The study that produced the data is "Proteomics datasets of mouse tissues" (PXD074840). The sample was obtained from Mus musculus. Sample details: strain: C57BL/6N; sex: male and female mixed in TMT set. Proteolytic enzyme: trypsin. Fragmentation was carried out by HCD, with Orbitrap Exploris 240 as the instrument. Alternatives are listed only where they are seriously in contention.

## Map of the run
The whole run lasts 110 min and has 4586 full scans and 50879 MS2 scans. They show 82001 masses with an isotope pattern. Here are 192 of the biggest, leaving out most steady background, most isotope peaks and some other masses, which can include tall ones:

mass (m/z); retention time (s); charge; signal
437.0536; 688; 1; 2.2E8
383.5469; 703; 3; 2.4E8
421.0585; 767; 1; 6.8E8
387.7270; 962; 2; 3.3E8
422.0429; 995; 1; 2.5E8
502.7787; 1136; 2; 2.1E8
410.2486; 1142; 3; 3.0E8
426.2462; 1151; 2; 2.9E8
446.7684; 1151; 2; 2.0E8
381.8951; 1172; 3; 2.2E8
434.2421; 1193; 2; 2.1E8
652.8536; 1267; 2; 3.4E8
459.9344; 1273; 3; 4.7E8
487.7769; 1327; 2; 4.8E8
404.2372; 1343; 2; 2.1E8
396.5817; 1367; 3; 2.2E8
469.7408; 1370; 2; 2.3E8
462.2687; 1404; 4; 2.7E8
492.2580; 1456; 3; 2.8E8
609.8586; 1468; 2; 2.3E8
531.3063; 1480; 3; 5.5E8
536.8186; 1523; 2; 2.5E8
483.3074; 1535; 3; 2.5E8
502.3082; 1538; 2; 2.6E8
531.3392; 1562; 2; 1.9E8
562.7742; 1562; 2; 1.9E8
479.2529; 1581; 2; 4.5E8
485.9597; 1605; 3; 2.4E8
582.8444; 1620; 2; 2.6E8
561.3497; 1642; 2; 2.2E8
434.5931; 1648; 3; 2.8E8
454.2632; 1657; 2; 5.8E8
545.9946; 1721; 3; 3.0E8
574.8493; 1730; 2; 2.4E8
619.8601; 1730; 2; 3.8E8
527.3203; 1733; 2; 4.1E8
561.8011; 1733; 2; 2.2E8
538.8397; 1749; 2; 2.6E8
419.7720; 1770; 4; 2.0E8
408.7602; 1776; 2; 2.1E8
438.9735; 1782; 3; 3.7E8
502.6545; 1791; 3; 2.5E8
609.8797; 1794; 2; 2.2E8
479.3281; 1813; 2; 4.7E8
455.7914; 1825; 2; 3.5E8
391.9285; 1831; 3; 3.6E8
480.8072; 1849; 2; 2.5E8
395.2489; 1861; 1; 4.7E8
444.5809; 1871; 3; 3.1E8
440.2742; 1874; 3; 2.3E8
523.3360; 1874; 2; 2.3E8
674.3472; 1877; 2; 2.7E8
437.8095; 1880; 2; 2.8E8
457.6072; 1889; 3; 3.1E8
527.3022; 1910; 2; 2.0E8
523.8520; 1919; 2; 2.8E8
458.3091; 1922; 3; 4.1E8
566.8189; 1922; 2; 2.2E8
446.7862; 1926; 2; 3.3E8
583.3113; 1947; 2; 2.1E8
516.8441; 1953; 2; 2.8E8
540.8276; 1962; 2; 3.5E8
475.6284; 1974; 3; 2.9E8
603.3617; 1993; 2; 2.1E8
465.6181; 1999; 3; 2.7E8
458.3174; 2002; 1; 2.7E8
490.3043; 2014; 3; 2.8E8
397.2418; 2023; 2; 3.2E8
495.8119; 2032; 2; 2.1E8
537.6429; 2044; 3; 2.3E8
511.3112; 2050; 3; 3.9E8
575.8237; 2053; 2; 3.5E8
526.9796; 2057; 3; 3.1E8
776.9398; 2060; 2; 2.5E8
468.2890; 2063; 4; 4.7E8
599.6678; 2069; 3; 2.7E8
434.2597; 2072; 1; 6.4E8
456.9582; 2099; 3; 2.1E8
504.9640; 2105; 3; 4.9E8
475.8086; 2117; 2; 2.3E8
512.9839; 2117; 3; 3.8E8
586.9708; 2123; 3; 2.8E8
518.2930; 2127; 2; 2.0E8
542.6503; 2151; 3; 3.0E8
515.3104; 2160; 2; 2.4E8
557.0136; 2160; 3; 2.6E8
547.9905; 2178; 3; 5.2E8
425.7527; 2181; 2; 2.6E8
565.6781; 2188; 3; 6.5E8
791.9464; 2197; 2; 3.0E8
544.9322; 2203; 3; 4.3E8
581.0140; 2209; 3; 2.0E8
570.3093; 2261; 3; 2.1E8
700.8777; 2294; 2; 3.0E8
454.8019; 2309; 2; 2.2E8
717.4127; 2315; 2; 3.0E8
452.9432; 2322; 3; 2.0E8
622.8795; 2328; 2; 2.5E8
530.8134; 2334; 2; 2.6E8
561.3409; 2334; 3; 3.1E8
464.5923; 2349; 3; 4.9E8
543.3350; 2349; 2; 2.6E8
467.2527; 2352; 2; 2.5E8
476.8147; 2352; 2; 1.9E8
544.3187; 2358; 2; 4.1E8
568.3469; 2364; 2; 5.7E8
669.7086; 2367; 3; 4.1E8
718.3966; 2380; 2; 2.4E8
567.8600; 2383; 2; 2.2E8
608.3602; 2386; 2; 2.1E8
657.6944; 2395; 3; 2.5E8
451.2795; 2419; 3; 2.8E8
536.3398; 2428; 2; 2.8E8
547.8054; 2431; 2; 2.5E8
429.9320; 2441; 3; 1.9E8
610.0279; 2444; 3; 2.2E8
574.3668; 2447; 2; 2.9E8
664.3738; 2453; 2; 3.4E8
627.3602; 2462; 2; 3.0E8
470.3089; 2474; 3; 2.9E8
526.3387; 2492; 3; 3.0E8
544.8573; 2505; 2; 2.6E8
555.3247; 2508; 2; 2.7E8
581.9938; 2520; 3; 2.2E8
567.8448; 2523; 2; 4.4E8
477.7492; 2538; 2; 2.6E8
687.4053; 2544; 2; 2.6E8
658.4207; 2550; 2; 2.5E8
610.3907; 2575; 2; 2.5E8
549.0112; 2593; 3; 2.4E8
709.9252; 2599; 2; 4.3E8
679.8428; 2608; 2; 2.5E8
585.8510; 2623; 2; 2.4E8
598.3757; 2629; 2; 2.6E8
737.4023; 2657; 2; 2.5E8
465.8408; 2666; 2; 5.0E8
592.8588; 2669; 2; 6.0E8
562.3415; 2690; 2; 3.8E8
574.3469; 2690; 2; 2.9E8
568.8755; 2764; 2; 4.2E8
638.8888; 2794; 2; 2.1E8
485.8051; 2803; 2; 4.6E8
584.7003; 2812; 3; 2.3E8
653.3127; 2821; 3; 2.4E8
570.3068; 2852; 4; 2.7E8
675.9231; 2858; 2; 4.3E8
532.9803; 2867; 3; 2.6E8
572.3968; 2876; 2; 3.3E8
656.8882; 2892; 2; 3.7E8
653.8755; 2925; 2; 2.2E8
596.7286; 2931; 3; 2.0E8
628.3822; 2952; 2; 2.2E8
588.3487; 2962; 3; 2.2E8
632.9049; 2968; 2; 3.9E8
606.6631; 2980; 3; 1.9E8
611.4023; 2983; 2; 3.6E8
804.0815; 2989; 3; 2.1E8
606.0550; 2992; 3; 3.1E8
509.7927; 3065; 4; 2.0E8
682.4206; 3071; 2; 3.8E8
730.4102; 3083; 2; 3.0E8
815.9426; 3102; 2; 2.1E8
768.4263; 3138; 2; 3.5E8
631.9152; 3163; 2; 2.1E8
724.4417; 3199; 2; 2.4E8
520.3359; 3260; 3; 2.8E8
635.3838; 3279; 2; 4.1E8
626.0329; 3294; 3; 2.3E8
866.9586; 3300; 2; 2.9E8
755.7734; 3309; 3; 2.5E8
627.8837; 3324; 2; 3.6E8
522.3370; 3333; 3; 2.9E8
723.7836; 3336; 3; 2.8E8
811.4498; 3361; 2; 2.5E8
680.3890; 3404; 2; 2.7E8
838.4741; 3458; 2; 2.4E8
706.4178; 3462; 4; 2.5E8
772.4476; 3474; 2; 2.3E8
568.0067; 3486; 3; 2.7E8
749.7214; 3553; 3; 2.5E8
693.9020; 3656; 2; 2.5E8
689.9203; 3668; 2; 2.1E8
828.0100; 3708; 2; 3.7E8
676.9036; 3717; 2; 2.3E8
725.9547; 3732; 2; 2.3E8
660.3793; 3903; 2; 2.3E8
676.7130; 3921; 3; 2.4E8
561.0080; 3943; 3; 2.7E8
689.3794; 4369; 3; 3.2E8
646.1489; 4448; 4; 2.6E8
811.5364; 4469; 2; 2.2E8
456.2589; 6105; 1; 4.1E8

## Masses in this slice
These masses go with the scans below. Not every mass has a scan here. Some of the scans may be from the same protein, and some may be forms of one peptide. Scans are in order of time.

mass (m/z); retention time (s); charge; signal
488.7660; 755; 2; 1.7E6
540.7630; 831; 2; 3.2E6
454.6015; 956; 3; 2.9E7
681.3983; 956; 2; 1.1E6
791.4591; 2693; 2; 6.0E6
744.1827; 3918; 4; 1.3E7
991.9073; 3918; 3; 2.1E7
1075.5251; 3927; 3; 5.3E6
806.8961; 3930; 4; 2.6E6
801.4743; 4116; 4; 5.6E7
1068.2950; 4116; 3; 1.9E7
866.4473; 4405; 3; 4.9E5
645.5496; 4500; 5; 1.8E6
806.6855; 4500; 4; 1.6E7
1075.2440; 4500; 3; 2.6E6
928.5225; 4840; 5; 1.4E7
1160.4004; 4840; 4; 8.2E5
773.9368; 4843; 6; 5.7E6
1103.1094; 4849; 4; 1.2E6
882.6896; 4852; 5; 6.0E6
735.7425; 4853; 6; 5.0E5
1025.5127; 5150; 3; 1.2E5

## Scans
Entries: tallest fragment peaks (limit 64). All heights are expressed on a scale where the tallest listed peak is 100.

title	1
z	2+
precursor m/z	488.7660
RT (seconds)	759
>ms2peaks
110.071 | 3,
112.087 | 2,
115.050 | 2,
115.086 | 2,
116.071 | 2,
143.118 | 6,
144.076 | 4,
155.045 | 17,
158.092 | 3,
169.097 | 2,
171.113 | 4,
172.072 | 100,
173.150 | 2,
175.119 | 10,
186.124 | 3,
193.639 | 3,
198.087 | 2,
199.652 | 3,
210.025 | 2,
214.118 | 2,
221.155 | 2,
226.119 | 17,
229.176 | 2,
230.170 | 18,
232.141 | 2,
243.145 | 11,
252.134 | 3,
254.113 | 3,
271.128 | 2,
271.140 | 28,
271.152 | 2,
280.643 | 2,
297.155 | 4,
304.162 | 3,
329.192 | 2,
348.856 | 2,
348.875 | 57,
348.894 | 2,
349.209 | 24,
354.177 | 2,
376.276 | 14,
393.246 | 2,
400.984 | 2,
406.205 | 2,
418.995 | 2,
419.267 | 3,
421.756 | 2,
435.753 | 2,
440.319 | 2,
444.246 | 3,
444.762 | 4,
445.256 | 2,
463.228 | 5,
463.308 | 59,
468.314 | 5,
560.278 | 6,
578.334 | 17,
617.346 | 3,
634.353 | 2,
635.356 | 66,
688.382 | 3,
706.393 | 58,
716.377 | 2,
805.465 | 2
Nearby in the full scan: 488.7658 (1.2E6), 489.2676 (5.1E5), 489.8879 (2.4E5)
Assignments:
  376.28 y(1)
  463.31 y(2)
  578.33 y(3)
  635.36 y(4)
  706.39 y(5)
  805.47 y(6)
  172.07 b(2)
  271.14 b(3)
  617.35 y(4)-H2O
  688.38 y(5)-H2O
  155.05 b(2)-NH3
  254.11 b(3)-NH3
  144.08 a(2)
  243.15 a(3)
  143.12 int(VA-CO)
  171.11 int(VA)
  186.12 int(NV-CO)
  214.12 int(NV)
  230.17 intact tag
ID: GNVAGDSK(tmt)
Conf.: 99%

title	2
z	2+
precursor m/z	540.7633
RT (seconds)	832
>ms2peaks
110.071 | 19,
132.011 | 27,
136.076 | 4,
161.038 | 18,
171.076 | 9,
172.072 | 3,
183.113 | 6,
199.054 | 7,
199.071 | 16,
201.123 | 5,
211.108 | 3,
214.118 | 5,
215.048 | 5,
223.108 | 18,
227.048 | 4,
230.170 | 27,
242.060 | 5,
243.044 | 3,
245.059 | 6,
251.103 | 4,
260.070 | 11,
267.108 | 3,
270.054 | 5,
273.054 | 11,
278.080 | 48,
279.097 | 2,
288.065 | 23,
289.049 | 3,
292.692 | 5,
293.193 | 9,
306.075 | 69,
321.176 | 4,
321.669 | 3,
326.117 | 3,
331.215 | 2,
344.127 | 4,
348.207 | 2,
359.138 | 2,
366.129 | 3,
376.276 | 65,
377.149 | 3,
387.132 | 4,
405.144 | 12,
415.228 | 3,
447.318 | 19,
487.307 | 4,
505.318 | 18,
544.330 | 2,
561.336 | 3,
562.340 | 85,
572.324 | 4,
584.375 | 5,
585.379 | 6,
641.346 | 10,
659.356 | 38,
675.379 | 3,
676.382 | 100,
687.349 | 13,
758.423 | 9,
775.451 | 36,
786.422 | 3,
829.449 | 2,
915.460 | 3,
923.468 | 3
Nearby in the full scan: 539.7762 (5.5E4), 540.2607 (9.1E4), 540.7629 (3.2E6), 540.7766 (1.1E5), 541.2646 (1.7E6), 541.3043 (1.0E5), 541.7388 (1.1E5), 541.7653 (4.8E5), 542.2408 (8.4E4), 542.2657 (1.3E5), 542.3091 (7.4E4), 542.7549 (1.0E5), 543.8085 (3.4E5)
Assignments:
  376.28 y(1)
  562.34 y(3)
  676.38 y(4)
  405.14 b(3)
  544.33 y(3)-H2O
  659.36 y(4)-NH3
  387.13 b(3)-H2O
  377.15 a(3)
  230.17 intact tag
ID: (ac)-M(ox)NTNDAK(tmt)
Conf.: 95%

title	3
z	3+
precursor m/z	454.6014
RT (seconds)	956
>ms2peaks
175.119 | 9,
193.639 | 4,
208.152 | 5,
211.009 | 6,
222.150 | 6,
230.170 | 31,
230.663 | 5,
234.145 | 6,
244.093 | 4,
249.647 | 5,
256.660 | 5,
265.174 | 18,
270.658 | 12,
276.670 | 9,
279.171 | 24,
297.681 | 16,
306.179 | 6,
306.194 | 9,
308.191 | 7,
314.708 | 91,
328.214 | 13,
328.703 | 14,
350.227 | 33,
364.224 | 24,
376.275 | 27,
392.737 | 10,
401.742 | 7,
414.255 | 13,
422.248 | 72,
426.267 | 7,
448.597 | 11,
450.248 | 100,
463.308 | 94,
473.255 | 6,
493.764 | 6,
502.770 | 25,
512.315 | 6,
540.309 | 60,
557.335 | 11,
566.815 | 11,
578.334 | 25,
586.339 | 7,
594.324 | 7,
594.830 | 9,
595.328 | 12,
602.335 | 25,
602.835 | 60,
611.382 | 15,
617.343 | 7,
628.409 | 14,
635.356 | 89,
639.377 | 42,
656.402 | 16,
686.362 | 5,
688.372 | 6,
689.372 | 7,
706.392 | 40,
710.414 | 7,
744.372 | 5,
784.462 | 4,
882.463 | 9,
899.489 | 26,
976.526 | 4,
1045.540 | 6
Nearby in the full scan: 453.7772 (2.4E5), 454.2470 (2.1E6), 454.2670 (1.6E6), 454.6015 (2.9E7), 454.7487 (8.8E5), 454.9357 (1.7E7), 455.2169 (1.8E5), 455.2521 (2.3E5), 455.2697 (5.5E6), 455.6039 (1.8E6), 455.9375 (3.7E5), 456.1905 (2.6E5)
Against scan 1, this peptide measures about 385.26 Da heavier. Recurring here: that scan's y(1), y(2), y(3), y(4) and y(5). Shifted by that mass: scan 1's b(2) to 557.34 (b(3) here), b(3) to 656.40 (b(4) here).
Assignments:
  376.28 y(1)
  463.31 y(2)
  578.33 y(3)
  635.36 y(4)
  706.39 y(5)
  976.53 y(8)
  193.64 b(1)++
  222.15 b(2)++
  557.34 b(3)
  279.17 b(3)++
  656.40 b(4)
  328.70 b(4)++
  364.22 b(5)++
  784.46 b(6)
  392.74 b(6)++
  899.49 b(7)
  450.25 b(7)++
  493.76 b(8)++
  617.34 y(4)-H2O
  689.37 y(5)-NH3
  426.27 b(2)-NH3
  540.31 b(3)-NH3
  270.66 b(3)-NH3++
  639.38 b(4)-NH3
  710.41 b(5)-NH3
  882.46 b(7)-NH3
  628.41 a(4)
  448.60 precursor-H2O+++
  244.09 int(AGD)
  230.17 intact tag
ID: (tmt)-RGNVAGDSK(tmt)
Conf.: 99%

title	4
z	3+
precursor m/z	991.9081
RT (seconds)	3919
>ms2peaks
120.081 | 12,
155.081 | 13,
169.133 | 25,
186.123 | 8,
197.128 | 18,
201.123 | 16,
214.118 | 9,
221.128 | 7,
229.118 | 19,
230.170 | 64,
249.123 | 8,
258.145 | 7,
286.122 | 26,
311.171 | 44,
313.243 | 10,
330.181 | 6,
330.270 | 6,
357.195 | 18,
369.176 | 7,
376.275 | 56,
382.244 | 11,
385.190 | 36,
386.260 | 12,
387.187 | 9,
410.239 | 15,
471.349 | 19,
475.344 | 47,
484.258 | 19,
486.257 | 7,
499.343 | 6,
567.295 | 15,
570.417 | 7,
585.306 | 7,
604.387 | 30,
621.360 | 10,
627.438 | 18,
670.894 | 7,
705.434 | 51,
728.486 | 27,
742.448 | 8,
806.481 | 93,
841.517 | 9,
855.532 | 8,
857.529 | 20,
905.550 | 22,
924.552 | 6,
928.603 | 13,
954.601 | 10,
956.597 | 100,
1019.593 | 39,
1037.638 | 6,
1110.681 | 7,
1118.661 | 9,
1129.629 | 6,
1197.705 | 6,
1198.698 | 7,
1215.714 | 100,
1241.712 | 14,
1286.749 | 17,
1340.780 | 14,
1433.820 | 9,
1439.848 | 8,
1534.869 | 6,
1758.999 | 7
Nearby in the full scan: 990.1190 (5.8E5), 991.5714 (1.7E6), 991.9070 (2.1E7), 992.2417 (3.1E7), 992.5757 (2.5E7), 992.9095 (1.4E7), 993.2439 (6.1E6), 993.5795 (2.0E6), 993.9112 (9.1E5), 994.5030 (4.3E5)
Assignments:
  376.28 y(1)
  475.34 y(2)
  604.39 y(3)
  705.43 y(4)
  806.48 y(5)
  905.55 y(6)
  1019.59 y(7)
  1118.66 y(8)
  1215.71 y(9)
  1286.75 y(10)
  1433.82 y(11)
  1534.87 y(12)
  229.12 b(2)
  387.19 b(4)
  486.26 b(5)
  956.60 b(7)
  1110.68 b(9)
  1241.71 b(10)
  621.36 b(10)++
  1340.78 b(11)
  670.89 b(11)++
  1439.85 b(12)
  1759.00 b(15)
  1197.71 y(9)-H2O
  1198.70 y(9)-NH3
  369.18 b(4)-H2O
  201.12 a(2)
  928.60 a(7)
  155.08 int(PG)
  169.13 int(PV-CO)
  186.12 int(VN-CO)
  197.13 int(PV)
  214.12 int(VN)
  221.13 int(TF-CO)
  249.12 int(TF)
  258.15 int(TGV)
  286.12 int(PGM)
  311.17 int(PVN)
  385.19 int(PGMV)
  410.24 int(PVNV)
  471.35 int(LK(tmt))
  484.26 int(PGMVV)
  570.42 int(VLK(tmt))
  585.31 int(PGMVVT)
  627.44 int(GVLK(tmt))
  120.08 immonium F
  230.17 intact tag
ID: VETGVLK(tmt)PGMVVTFAPVNVTTEVK(tmt)
Conf.: 99%

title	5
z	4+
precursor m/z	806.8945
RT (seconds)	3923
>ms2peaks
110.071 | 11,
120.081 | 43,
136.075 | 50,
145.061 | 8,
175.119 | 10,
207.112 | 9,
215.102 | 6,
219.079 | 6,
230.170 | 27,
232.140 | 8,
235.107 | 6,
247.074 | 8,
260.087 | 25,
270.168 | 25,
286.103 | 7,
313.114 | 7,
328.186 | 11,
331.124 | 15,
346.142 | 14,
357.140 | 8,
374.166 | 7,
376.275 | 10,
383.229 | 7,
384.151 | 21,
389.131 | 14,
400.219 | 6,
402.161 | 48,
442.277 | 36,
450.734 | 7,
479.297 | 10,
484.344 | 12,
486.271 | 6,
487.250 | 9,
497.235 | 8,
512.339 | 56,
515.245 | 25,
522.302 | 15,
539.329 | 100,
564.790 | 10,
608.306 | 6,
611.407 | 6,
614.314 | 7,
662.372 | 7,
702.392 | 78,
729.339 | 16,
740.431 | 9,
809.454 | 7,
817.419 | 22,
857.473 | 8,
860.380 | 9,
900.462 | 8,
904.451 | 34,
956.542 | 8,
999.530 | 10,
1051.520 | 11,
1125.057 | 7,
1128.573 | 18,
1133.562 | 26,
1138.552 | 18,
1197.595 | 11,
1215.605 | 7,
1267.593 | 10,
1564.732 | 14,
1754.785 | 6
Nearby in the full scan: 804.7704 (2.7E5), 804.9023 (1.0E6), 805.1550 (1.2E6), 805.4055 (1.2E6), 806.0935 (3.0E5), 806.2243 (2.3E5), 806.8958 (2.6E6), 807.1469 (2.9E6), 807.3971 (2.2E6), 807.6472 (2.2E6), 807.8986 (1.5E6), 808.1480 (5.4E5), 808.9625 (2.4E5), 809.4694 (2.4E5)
Assignments:
  175.12 y(1)
  232.14 y(2)
  442.28 y(4)
  539.33 y(5)
  270.17 y(5)++
  702.39 y(6)
  817.42 y(7)
  904.45 y(8)
  1051.52 y(9)
  1138.55 y(10)
  1267.59 y(11)
  1754.79 y(15)
  1133.56 y(18)++
  145.06 b(2)
  260.09 b(3)
  331.12 b(4)
  402.16 b(5)
  515.25 b(6)
  614.31 b(7)
  729.34 b(8)
  860.38 b(9)
  522.30 y(5)-NH3
  1125.06 y(18)-NH3++
  313.11 b(4)-H2O
  384.15 b(5)-H2O
  497.24 b(6)-H2O
  374.17 a(5)
  487.25 a(6)
  207.11 int(SF-CO)
  215.10 int(VD)
  219.08 int(DM-CO)
  235.11 int(SF)
  247.07 int(DM)
  328.19 int(IVD)
  346.14 int(VDM)
  389.13 int(PMC(cam))
  512.34 int(PGK(tmt))
  611.41 int(VPGK(tmt))
  740.43 int(PGK(tmt)PM)
  900.46 int(PGK(tmt)PMC(cam))
  120.08 immonium F
  136.08 immonium Y
  230.17 intact tag
ID: SGDAAIVDMVPGK(tmt)PMC(cam)VESFSDYPPLGR
Conf.: 99%

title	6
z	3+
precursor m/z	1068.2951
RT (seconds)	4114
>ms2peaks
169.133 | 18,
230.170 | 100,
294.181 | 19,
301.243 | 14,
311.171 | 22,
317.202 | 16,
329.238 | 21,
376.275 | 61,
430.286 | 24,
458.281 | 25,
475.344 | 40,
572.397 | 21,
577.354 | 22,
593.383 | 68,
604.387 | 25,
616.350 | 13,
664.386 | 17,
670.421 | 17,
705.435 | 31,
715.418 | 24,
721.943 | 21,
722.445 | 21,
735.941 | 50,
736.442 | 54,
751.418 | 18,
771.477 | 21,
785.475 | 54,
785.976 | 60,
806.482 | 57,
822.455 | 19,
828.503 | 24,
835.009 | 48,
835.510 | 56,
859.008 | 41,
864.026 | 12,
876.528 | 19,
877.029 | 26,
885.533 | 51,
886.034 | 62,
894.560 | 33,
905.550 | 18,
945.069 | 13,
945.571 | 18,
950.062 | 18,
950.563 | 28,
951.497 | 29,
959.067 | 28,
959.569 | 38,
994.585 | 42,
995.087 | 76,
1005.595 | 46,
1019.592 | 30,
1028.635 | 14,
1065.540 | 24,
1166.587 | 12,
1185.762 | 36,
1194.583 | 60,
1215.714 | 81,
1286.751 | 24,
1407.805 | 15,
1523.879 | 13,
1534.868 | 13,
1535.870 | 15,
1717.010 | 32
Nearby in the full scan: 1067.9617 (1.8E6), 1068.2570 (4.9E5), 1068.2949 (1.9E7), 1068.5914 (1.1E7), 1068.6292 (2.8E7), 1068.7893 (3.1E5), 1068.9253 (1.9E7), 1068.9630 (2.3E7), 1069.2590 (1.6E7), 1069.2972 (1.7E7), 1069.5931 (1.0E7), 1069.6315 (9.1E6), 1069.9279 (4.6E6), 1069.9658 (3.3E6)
Compared with scan 4, this peptide measures about 229.16 Da heavier. The peaks in common include that scan's y(3), y(4), y(5), y(6), y(7), y(9), y(10) and y(12). Shifted by that mass, divided by the ion's charge: that scan's b(2) to 458.28, b(4) to 616.35, b(5) to 715.42, b(7) to 1185.76, b(10)++ to 735.94.
Assignments:
  376.28 y(1)
  475.34 y(2)
  604.39 y(3)
  705.44 y(4)
  806.48 y(5)
  905.55 y(6)
  1019.59 y(7)
  1215.71 y(9)
  1286.75 y(10)
  1534.87 y(12)
  329.24 b(1)
  458.28 b(2)
  616.35 b(4)
  715.42 b(5)
  828.50 b(6)
  1185.76 b(7)
  593.38 b(7)++
  670.42 b(9)++
  735.94 b(10)++
  785.48 b(11)++
  835.01 b(12)++
  885.53 b(13)++
  959.07 b(14)++
  994.59 b(15)++
  294.18 y(3)-NH3++
  876.53 b(13)-H2O++
  950.06 b(14)-H2O++
  301.24 a(1)
  430.29 a(2)
  311.17 int(PVN)
  230.17 intact tag
  736.44 b(10)++ isotope
  785.98 b(11)++ isotope
  835.51 b(12)++ isotope
  877.03 b(13)-H2O++ isotope
  886.03 b(13)++ isotope
  950.56 b(14)-H2O++ isotope
  959.57 b(14)++ isotope
  995.09 b(15)++ isotope
  1535.87 y(12) isotope
ID: (tmt)-VETGVLK(tmt)PGMVVTFAPVNVTTEVK(tmt)
Conf.: 99%
Likely co-fragmented peptide: (tmt)-SLFSSAENEPPVPLVGNWRPPQPVK(tmt), 3+, precursor 1068.59. Ions: y(3) 572.40, b(3) 577.35, b(4) 664.39, b(5) 751.42, b(6) 822.46, y(6) 894.56, b(7) 951.50, b(8) 1065.54, b(9) 1194.58, y(10) 1407.81, y(13) 1717.01

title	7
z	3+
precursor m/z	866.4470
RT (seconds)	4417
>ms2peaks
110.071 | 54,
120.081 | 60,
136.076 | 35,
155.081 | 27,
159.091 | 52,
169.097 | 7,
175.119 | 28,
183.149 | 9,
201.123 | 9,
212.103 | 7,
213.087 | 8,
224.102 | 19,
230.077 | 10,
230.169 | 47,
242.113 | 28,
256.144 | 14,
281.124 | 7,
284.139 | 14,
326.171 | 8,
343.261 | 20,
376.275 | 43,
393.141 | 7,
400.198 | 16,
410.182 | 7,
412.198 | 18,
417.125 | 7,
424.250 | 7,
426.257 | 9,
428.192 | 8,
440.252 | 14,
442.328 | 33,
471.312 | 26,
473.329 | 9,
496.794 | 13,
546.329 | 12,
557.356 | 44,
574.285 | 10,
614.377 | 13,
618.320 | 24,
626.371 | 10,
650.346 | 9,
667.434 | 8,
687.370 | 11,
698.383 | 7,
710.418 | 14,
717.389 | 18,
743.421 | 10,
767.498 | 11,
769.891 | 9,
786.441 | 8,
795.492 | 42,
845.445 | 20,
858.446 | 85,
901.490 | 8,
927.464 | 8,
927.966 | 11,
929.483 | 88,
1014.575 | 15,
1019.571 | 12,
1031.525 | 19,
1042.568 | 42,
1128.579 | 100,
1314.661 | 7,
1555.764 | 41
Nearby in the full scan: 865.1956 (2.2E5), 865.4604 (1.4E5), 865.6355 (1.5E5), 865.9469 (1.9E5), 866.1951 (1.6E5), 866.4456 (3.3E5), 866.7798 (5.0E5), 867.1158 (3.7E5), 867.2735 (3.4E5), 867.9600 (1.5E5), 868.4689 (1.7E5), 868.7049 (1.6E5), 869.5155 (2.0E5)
Assignments:
  175.12 y(1)
  618.32 y(5)
  717.39 y(6)
  845.45 y(7)
  1031.53 y(8)
  1128.58 y(9)
  1314.66 y(10)
  1555.76 y(13)
  927.97 y(16)++
  343.26 b(1)
  442.33 b(2)
  557.36 b(3)
  614.38 b(4)
  743.42 b(5)
  858.45 b(6)
  929.48 b(7)
  1042.57 b(8)
  400.20 y(3)-H2O
  769.89 y(13)-NH3++
  901.49 a(7)
  1014.58 a(8)
  155.08 int(PG)
  201.12 int(SL)
  224.10 int(PGS-H2O)
  242.11 int(PGS)
  256.14 int(WP-CO)
  284.14 int(WP)
  412.20 int(PWQ)
  417.13 int(N(deam)GED)
  428.19 int(PGSW)
  159.09 immonium W
  230.17 intact tag
ID: (tmt)-IVN(deam)GEDAIPGSWPWQVSLQDR
Conf.: 99%

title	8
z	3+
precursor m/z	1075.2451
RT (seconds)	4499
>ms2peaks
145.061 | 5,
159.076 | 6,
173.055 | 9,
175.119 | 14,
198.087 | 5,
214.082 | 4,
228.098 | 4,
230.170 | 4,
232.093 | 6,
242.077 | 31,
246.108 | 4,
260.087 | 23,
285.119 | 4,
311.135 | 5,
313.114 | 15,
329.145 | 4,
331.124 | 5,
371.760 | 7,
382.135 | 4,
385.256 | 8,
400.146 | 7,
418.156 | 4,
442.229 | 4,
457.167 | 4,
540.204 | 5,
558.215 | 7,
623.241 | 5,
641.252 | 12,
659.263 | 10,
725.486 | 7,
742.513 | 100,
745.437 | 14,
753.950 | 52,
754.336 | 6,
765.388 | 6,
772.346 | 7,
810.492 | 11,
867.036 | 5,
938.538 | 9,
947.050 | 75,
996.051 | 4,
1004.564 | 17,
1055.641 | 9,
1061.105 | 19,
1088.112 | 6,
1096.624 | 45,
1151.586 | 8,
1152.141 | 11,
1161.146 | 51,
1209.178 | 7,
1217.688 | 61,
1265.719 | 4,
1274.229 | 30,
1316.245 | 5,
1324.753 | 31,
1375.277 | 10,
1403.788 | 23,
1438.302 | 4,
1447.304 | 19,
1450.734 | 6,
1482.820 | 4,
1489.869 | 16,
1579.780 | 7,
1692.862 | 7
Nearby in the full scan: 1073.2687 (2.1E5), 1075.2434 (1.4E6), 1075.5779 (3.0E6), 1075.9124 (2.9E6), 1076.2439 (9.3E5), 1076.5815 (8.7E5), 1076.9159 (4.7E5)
Assignments:
  175.12 y(1)
  385.26 y(3)
  742.51 y(4)
  371.76 y(4)++
  1055.64 y(7)
  753.95 y(11)++
  810.49 y(12)++
  867.04 y(13)++
  947.05 y(14)++
  1004.56 y(15)++
  1061.11 y(16)++
  1096.62 y(17)++
  1161.15 y(18)++
  1217.69 y(19)++
  1274.23 y(20)++
  1324.75 y(21)++
  1375.28 y(22)++
  1403.79 y(23)++
  1447.30 y(24)++
  1482.82 y(25)++
  173.06 b(2)
  260.09 b(3)
  331.12 b(4)
  418.16 b(5)
  725.49 y(4)-NH3
  1489.87 y(11)-NH3
  745.44 y(11)-NH3++
  938.54 y(14)-NH3++
  996.05 y(15)-NH3++
  1088.11 y(17)-NH3++
  1152.14 y(18)-H2O++
  1209.18 y(19)-NH3++
  1265.72 y(20)-NH3++
  1316.25 y(21)-NH3++
  1438.30 y(24)-H2O++
  242.08 b(3)-H2O
  313.11 b(4)-H2O
  400.15 b(5)-H2O
  457.17 b(6)-H2O
  558.22 b(7)-H2O
  659.26 b(8)-H2O
  772.35 b(9)-H2O
  145.06 a(2)
  232.09 a(3)
  159.08 int(SA)
  228.10 int(SAS-H2O)
  246.11 int(SAS)
  230.17 intact tag
ID: DGSASGTTLLEALDC(cam)ILPPTRPTDK(tmt)PLR
Conf.: 99%

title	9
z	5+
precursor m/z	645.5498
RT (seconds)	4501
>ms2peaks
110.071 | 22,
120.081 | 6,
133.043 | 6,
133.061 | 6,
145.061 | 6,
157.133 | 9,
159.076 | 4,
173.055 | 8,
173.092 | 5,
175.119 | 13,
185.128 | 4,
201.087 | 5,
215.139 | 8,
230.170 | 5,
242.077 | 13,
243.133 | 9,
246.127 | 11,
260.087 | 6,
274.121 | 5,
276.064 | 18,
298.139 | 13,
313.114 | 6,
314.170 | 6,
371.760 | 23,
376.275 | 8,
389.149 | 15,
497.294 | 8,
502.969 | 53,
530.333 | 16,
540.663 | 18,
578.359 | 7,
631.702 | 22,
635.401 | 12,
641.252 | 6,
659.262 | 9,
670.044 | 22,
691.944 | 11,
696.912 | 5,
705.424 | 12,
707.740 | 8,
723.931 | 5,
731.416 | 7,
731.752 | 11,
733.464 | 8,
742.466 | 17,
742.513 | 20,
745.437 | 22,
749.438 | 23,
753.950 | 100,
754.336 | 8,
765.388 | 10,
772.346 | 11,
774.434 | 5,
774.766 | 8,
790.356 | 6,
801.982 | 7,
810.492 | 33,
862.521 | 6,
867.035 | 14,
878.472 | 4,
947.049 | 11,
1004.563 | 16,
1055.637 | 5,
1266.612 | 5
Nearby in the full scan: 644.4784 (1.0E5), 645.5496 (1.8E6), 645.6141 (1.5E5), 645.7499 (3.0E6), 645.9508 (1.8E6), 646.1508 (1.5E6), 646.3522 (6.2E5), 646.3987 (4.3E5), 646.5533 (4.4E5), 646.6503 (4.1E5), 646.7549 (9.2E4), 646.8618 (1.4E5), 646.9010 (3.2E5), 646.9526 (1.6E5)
Same neutral mass as scan 8, at another charge and at about the same time. The peaks in common include scan 8's y(4), y(4)++, y(7), y(11)++, y(12)++, y(13)++, y(14)++ and y(15)++.
Assignments:
  175.12 y(1)
  742.51 y(4)
  371.76 y(4)++
  1055.64 y(7)
  705.42 y(10)++
  753.95 y(11)++
  502.97 y(11)+++
  810.49 y(12)++
  540.66 y(12)+++
  867.04 y(13)++
  578.36 y(13)+++
  947.05 y(14)++
  631.70 y(14)+++
  1004.56 y(15)++
  670.04 y(15)+++
  707.74 y(16)+++
  731.42 y(17)+++
  774.43 y(18)+++
  173.06 b(2)
  260.09 b(3)
  790.36 b(9)
  696.91 y(10)-NH3++
  745.44 y(11)-NH3++
  801.98 y(12)-NH3++
  242.08 b(3)-H2O
  313.11 b(4)-H2O
  659.26 b(8)-H2O
  772.35 b(9)-H2O
  145.06 a(2)
  157.13 int(AL-CO)
  159.08 int(SA)
  173.09 int(EA-CO)
  185.13 int(AL)
  201.09 int(EA)
  215.14 int(TL)
  243.13 int(LE)
  246.13 int(C(cam)I-CO)
  274.12 int(C(cam)I)
  276.06 int(DC(cam))
  314.17 int(LEA)
  389.15 int(LDC(cam))
  133.04 immonium C(cam)
  230.17 intact tag
  731.75 y(17)+++ isotope
  774.77 y(18)+++ isotope
ID: DGSASGTTLLEALDC(cam)ILPPTRPTDK(tmt)PLR
Conf.: 99%

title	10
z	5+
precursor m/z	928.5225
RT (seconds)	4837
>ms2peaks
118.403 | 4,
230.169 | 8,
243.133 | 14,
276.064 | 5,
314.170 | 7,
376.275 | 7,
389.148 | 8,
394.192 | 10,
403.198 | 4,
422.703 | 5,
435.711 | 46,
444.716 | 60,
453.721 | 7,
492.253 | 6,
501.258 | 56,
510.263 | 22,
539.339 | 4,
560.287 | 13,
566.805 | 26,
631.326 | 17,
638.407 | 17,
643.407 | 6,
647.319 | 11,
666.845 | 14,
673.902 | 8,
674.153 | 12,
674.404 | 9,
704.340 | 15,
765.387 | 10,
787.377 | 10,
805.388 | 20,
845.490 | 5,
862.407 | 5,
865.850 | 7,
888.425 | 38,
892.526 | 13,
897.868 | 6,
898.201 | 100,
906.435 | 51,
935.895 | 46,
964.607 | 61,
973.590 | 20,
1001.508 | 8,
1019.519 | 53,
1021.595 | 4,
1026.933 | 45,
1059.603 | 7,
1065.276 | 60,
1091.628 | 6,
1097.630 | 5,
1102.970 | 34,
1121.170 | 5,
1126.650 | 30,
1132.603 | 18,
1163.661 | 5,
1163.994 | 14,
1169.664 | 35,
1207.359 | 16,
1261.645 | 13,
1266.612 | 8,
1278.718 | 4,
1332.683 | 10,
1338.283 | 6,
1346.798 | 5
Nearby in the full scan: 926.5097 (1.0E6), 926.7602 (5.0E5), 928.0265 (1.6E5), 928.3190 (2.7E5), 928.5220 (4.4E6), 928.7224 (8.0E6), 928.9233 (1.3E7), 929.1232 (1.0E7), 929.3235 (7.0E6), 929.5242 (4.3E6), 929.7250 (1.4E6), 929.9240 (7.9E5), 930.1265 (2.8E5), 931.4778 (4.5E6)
Assignments:
  376.28 y(1)
  539.34 y(2)
  638.41 y(3)
  1091.63 y(7)
  964.61 y(12)++
  643.41 y(12)+++
  1121.17 y(15)++
  865.85 y(18)+++
  1346.80 y(19)++
  898.20 y(19)+++
  935.90 y(20)+++
  973.59 y(21)+++
  1026.93 y(22)+++
  1065.28 y(23)+++
  1102.97 y(24)+++
  1126.65 y(25)+++
  1169.66 y(26)+++
  1207.36 y(27)+++
  560.29 b(4)
  647.32 b(5)
  704.34 b(6)
  805.39 b(7)
  906.44 b(8)
  1019.52 b(9)
  1132.60 b(10)
  1261.65 b(11)
  1332.68 b(12)
  1338.28 y(19)-NH3++
  787.38 b(7)-H2O
  888.43 b(8)-H2O
  1001.51 b(9)-H2O
  243.13 int(LE)
  276.06 int(DC(cam))
  314.17 int(LEA)
  389.15 int(LDC(cam))
  230.17 intact tag
ID: (tmt)-DGSASGTTLLEALDC(cam)ILPPTRPTDK(tmt)PLRLPLQDVYK(tmt)
Conf.: 99%

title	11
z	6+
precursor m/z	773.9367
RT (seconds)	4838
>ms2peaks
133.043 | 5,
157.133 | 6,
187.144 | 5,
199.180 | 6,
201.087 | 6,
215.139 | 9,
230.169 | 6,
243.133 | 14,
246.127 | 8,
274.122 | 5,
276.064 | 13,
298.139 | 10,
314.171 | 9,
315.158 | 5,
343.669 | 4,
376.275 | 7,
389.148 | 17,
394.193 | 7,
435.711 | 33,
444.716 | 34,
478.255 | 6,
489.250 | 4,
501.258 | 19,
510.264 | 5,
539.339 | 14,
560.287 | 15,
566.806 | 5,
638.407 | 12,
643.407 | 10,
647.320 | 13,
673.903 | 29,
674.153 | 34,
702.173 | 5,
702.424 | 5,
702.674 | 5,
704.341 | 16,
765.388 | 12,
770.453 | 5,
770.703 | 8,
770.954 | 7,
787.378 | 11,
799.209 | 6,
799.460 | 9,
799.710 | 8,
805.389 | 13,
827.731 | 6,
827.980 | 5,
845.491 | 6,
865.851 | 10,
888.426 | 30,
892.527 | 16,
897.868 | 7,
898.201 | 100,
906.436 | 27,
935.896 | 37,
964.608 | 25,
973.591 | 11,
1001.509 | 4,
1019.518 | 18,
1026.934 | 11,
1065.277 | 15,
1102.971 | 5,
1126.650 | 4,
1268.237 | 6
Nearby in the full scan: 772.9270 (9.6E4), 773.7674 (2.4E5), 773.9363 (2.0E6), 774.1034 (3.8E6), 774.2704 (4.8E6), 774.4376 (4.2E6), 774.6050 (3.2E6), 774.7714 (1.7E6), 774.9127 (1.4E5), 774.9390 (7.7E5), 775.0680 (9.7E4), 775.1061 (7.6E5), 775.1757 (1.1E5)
The same neutral mass as scan 10, at another charge and at about the same time. The peaks in common include scan 10's y(18)+++, y(19)+++, y(20)+++, y(21)+++, y(22)+++, y(23)+++, y(24)+++ and y(25)+++.
Assignments:
  376.28 y(1)
  539.34 y(2)
  638.41 y(3)
  964.61 y(12)++
  643.41 y(12)+++
  865.85 y(18)+++
  898.20 y(19)+++
  935.90 y(20)+++
  973.59 y(21)+++
  1026.93 y(22)+++
  1065.28 y(23)+++
  1102.97 y(24)+++
  1126.65 y(25)+++
  489.25 b(3)
  560.29 b(4)
  647.32 b(5)
  704.34 b(6)
  805.39 b(7)
  906.44 b(8)
  1019.52 b(9)
  787.38 b(7)-H2O
  888.43 b(8)-H2O
  1001.51 b(9)-H2O
  187.14 int(TL-CO)
  201.09 int(EA)
  215.14 int(TL)
  243.13 int(LE)
  246.13 int(C(cam)I-CO)
  274.12 int(C(cam)I)
  276.06 int(DC(cam))
  314.17 int(LEA)
  389.15 int(LDC(cam))
  133.04 immonium C(cam)
  230.17 intact tag
ID: (tmt)-DGSASGTTLLEALDC(cam)ILPPTRPTDK(tmt)PLRLPLQDVYK(tmt)
Conf.: 99%

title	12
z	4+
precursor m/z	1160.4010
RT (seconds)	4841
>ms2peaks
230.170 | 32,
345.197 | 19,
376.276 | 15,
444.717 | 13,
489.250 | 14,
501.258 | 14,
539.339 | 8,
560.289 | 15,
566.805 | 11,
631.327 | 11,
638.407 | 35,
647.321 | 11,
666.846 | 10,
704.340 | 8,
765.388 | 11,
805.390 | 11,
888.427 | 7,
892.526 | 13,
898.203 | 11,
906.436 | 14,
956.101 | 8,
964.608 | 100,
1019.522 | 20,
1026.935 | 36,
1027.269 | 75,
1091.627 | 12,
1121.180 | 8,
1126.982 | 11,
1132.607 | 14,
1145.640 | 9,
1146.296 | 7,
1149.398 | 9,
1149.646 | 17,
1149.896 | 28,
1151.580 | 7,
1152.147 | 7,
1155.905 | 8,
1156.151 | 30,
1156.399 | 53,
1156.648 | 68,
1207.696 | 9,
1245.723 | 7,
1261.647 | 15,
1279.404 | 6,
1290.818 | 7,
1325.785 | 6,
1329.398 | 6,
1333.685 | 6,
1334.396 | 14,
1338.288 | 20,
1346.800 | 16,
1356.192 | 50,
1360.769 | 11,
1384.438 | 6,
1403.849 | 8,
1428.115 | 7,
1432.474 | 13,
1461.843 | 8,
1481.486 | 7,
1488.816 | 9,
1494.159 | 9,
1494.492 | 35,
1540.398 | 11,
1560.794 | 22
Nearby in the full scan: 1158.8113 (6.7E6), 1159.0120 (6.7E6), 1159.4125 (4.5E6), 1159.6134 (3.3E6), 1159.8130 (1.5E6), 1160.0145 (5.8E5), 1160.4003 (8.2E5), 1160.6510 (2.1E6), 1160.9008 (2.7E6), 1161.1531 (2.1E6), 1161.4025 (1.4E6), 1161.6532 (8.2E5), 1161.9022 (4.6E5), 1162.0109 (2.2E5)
Same neutral mass as scan 10, at another charge and at about the same time. The peaks in common include that scan's y(2), y(3), y(7), y(12)++, y(15)++, y(19)++, y(19)+++ and y(22)+++.
Assignments:
  376.28 y(1)
  539.34 y(2)
  638.41 y(3)
  1091.63 y(7)
  964.61 y(12)++
  1121.18 y(15)++
  1346.80 y(19)++
  898.20 y(19)+++
  1026.94 y(22)+++
  345.20 b(1)
  489.25 b(3)
  560.29 b(4)
  647.32 b(5)
  704.34 b(6)
  805.39 b(7)
  906.44 b(8)
  1019.52 b(9)
  1132.61 b(10)
  1261.65 b(11)
  1560.79 b(14)
  1356.19 b(24)++
  1334.40 b(33)+++
  956.10 y(12)-NH3++
  1338.29 y(19)-NH3++
  888.43 b(8)-H2O
  1155.91 precursor-H2O++++
  1156.15 precursor-NH3++++
  230.17 intact tag
  1027.27 y(22)+++ isotope
  1156.40 precursor-NH3++++ isotope
  1156.65 precursor-NH3++++ 2nd isotope
ID: (tmt)-DGSASGTTLLEALDC(cam)ILPPTRPTDK(tmt)PLRLPLQDVYK(tmt)
Conf.: 99%

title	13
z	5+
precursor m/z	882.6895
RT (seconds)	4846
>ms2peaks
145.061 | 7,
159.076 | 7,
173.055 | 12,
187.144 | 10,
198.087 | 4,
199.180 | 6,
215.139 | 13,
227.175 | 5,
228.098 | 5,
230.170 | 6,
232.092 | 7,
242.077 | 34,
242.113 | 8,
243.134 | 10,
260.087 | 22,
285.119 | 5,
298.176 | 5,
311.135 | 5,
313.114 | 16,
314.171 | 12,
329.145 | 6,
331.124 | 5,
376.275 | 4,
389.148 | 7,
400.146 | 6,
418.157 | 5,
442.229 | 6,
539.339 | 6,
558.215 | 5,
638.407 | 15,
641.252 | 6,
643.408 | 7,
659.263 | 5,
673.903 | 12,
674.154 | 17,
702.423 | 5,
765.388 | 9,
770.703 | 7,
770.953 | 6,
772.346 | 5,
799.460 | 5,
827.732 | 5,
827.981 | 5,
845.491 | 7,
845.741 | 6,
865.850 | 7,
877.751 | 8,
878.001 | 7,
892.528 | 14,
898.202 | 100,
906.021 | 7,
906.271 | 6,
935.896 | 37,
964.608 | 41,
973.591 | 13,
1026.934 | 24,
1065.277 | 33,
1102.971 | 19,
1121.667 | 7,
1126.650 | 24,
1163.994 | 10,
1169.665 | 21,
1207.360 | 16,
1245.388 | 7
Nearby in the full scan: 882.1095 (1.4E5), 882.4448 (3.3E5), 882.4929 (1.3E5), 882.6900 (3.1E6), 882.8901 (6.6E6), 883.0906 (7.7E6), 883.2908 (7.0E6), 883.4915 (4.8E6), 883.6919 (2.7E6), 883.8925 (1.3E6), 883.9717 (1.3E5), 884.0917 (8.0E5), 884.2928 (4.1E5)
Relative to scan 12, this peptide measures about 229.16 Da lighter. The peaks in common include scan 12's y(1), y(2), y(3), y(12)++, y(19)+++ and y(22)+++. Shifted by that mass: scan 12's b(3) to 260.09, b(4) to 331.12, b(5) to 418.16.
Assignments:
  376.28 y(1)
  539.34 y(2)
  638.41 y(3)
  964.61 y(12)++
  643.41 y(12)+++
  865.85 y(18)+++
  898.20 y(19)+++
  935.90 y(20)+++
  973.59 y(21)+++
  1026.93 y(22)+++
  1065.28 y(23)+++
  1102.97 y(24)+++
  1126.65 y(25)+++
  1169.67 y(26)+++
  1207.36 y(27)+++
  173.06 b(2)
  260.09 b(3)
  331.12 b(4)
  418.16 b(5)
  242.08 b(3)-H2O
  313.11 b(4)-H2O
  400.15 b(5)-H2O
  558.22 b(7)-H2O
  659.26 b(8)-H2O
  772.35 b(9)-H2O
  145.06 a(2)
  232.09 a(3)
  159.08 int(SA)
  187.14 int(TL-CO)
  199.18 int(LL-CO)
  215.14 int(TL)
  227.18 int(LL)
  243.13 int(LE)
  314.17 int(LEA)
  389.15 int(LDC(cam))
  230.17 intact tag
ID: DGSASGTTLLEALDC(cam)ILPPTRPTDK(tmt)PLRLPLQDVYK(tmt)
Conf.: 99%

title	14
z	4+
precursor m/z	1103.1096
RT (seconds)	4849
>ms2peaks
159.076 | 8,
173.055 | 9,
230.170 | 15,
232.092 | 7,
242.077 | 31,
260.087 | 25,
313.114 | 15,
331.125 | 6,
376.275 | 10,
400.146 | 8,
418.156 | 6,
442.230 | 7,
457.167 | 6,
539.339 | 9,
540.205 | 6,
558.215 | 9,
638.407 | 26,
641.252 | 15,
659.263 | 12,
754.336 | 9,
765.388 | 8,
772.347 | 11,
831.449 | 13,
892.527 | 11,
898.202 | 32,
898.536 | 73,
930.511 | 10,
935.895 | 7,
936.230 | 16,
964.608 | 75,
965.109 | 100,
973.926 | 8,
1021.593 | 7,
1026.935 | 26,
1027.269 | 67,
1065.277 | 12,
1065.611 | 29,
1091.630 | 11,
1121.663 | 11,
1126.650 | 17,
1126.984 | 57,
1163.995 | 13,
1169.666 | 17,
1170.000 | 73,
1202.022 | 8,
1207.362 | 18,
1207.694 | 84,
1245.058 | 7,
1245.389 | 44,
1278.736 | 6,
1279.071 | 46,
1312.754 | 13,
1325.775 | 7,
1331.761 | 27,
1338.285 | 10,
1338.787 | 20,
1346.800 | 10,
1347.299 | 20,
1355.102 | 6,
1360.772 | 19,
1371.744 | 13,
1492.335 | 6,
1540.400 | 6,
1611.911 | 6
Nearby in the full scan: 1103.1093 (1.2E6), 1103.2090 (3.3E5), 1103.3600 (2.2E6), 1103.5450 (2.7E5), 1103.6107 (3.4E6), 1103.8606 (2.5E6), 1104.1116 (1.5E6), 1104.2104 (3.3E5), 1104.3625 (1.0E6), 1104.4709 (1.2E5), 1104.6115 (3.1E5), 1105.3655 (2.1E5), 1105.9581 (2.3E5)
Same neutral mass as scan 13, at another charge and at about the same time. Shared peaks include scan 13's y(12)++, y(19)+++, y(20)+++, y(22)+++, y(23)+++, y(25)+++, y(26)+++ and y(27)+++.
Assignments:
  376.28 y(1)
  539.34 y(2)
  638.41 y(3)
  1091.63 y(7)
  964.61 y(12)++
  1346.80 y(19)++
  898.20 y(19)+++
  935.90 y(20)+++
  1026.94 y(22)+++
  1065.28 y(23)+++
  1126.65 y(25)+++
  1169.67 y(26)+++
  1207.36 y(27)+++
  1245.06 y(28)+++
  1278.74 y(29)+++
  173.06 b(2)
  260.09 b(3)
  331.13 b(4)
  418.16 b(5)
  1338.29 y(19)-NH3++
  242.08 b(3)-H2O
  313.11 b(4)-H2O
  400.15 b(5)-H2O
  457.17 b(6)-H2O
  558.22 b(7)-H2O
  659.26 b(8)-H2O
  772.35 b(9)-H2O
  232.09 a(3)
  230.17 intact tag
  898.54 y(19)+++ isotope
  936.23 y(20)+++ isotope
  965.11 y(12)++ isotope
  1027.27 y(22)+++ isotope
  1065.61 y(23)+++ isotope
  1126.98 y(25)+++ isotope
  1338.79 y(19)-NH3++ isotope
  1347.30 y(19)++ isotope
ID: DGSASGTTLLEALDC(cam)ILPPTRPTDK(tmt)PLRLPLQDVYK(tmt)
Conf.: 99%

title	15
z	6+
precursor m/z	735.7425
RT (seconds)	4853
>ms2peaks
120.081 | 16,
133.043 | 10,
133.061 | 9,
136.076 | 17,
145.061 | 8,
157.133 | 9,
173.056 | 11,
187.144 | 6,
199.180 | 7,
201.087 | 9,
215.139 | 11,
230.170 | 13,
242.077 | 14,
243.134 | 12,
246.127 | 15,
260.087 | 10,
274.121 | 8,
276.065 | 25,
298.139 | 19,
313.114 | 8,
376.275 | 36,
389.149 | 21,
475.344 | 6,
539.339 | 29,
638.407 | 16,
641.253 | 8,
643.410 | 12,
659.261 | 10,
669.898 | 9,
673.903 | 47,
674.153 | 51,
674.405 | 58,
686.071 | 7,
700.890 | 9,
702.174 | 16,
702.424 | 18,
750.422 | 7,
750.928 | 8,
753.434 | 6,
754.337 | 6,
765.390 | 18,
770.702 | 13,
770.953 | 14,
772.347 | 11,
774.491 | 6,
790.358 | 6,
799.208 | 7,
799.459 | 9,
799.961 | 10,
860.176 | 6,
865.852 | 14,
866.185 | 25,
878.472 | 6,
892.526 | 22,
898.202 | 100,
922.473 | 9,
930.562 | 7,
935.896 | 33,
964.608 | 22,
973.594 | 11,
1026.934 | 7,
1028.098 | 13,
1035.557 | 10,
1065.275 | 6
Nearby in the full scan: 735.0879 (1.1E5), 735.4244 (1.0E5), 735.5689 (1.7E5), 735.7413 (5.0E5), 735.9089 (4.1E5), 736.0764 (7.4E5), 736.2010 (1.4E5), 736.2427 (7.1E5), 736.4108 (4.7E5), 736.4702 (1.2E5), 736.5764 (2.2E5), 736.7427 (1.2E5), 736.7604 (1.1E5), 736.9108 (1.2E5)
The same neutral mass as scan 13, in a different charge state and at about the same time. The peaks in common include scan 13's y(12)++, y(12)+++, y(18)+++, y(19)+++, y(20)+++, y(21)+++, y(22)+++ and y(23)+++.
Assignments:
  376.28 y(1)
  539.34 y(2)
  638.41 y(3)
  753.43 y(4)
  964.61 y(12)++
  643.41 y(12)+++
  865.85 y(18)+++
  898.20 y(19)+++
  935.90 y(20)+++
  973.59 y(21)+++
  1026.93 y(22)+++
  1065.28 y(23)+++
  173.06 b(2)
  260.09 b(3)
  790.36 b(9)
  242.08 b(3)-H2O
  313.11 b(4)-H2O
  659.26 b(8)-H2O
  772.35 b(9)-H2O
  145.06 a(2)
  389.15 int(LDC(cam))
  133.04 immonium C(cam)
  136.08 immonium Y
  230.17 intact tag
  866.19 y(18)+++ isotope
ID: DGSASGTTLLEALDC(cam)ILPPTRPTDK(tmt)PLRLPLQDVYK(tmt)
Conf.: 90%

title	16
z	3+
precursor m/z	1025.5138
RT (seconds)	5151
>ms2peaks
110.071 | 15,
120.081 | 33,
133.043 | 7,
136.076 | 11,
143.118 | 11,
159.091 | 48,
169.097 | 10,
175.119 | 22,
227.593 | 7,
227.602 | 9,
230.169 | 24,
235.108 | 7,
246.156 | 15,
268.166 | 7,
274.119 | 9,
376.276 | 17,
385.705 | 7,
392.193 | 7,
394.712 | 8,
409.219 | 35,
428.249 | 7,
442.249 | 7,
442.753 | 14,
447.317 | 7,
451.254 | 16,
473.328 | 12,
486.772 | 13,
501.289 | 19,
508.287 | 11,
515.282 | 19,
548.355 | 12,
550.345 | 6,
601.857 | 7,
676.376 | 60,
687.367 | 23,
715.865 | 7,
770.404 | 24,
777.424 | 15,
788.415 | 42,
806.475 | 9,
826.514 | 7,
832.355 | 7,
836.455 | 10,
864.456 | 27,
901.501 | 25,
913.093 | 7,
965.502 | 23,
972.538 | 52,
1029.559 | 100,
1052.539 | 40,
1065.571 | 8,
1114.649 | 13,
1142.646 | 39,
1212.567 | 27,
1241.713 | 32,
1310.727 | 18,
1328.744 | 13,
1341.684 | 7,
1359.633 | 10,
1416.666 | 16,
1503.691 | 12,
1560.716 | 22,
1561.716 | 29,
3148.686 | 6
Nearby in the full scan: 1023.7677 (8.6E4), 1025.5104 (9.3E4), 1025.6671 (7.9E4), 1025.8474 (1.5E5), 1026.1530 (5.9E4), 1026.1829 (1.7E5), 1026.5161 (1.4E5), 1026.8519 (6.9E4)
Assignments:
  175.12 y(1)
  246.16 y(2)
  409.22 y(3)
  508.29 y(4)
  676.38 y(6)
  777.42 y(7)
  864.46 y(8)
  965.50 y(9)
  1052.54 y(10)
  1212.57 y(11)
  1359.63 y(12)
  1416.67 y(13)
  1503.69 y(14)
  1560.72 y(15)
  501.29 b(3)
  687.37 b(4)
  788.42 b(5)
  901.50 b(6)
  972.54 b(7)
  1029.56 b(8)
  1142.65 b(9)
  1241.71 b(10)
  1328.74 b(11)
  392.19 y(3)-NH3
  770.40 b(5)-H2O
  1310.73 b(11)-H2O
  1114.65 a(9)
  169.10 int(PA)
  235.11 int(YA)
  268.17 int(PAV)
  274.12 int(SW)
  120.08 immonium F
  133.04 immonium C(cam)
  136.08 immonium Y
  159.09 immonium W
  230.17 intact tag
  1561.72 y(15) isotope
ID: (tmt)-DGVWTLAGIVSWGSGFC(cam)STSTPAVYAR
Conf.: 99%

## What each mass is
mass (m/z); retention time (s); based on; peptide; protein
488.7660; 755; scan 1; GNVAGDSK(tmt); Eef1a1
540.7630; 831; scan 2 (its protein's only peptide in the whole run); (ac)-M(ox)NTNDAK(tmt); Ak5 (rests on one peptide)
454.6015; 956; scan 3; (tmt)-RGNVAGDSK(tmt); Eef1a1
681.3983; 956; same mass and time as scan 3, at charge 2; (tmt)-RGNVAGDSK(tmt); Eef1a1
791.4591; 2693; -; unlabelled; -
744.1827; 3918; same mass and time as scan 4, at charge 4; VETGVLK(tmt)PGMVVTFAPVNVTTEVK(tmt); Eef1a1
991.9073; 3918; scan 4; VETGVLK(tmt)PGMVVTFAPVNVTTEVK(tmt); Eef1a1
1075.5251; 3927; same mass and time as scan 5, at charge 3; SGDAAIVDMVPGK(tmt)PMC(cam)VESFSDYPPLGR; Eef1a1
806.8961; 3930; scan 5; SGDAAIVDMVPGK(tmt)PMC(cam)VESFSDYPPLGR; Eef1a1
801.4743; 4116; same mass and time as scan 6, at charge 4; (tmt)-VETGVLK(tmt)PGMVVTFAPVNVTTEVK(tmt); Eef1a1
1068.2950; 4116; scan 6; (tmt)-VETGVLK(tmt)PGMVVTFAPVNVTTEVK(tmt); Eef1a1
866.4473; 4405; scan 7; (tmt)-IVN(deam)GEDAIPGSWPWQVSLQDR; Ctrb1
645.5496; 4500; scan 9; DGSASGTTLLEALDC(cam)ILPPTRPTDK(tmt)PLR; Eef1a1
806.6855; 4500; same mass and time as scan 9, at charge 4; DGSASGTTLLEALDC(cam)ILPPTRPTDK(tmt)PLR; Eef1a1
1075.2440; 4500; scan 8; DGSASGTTLLEALDC(cam)ILPPTRPTDK(tmt)PLR; Eef1a1
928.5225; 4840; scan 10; (tmt)-DGSASGTTLLEALDC(cam)ILPPTRPTDK(tmt)PLRLPLQDVYK(tmt); Eef1a1
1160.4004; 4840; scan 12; (tmt)-DGSASGTTLLEALDC(cam)ILPPTRPTDK(tmt)PLRLPLQDVYK(tmt); Eef1a1
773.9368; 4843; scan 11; (tmt)-DGSASGTTLLEALDC(cam)ILPPTRPTDK(tmt)PLRLPLQDVYK(tmt); Eef1a1
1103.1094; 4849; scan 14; DGSASGTTLLEALDC(cam)ILPPTRPTDK(tmt)PLRLPLQDVYK(tmt); Eef1a1
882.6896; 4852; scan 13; DGSASGTTLLEALDC(cam)ILPPTRPTDK(tmt)PLRLPLQDVYK(tmt); Eef1a1
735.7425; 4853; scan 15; DGSASGTTLLEALDC(cam)ILPPTRPTDK(tmt)PLRLPLQDVYK(tmt); Eef1a1
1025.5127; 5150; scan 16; (tmt)-DGVWTLAGIVSWGSGFC(cam)STSTPAVYAR; Ctrb1

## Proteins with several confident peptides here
- Scans 1, 3, 4, 5, 6, 8, 9, 10, 11, 12, 13, 14 and 15: 6 peptides of Elongation factor 1-alpha 1 (Eef1a1, P10126). These scans cover residues 220-255, 267-290, 322-330 and 396-423 of its 462 residues.
- Scans 7 and 16: 2 peptides of Chymotrypsinogen B (Ctrb1, Q9CR35). These scans cover residues 34-54 and 222-248 of its 263 residues.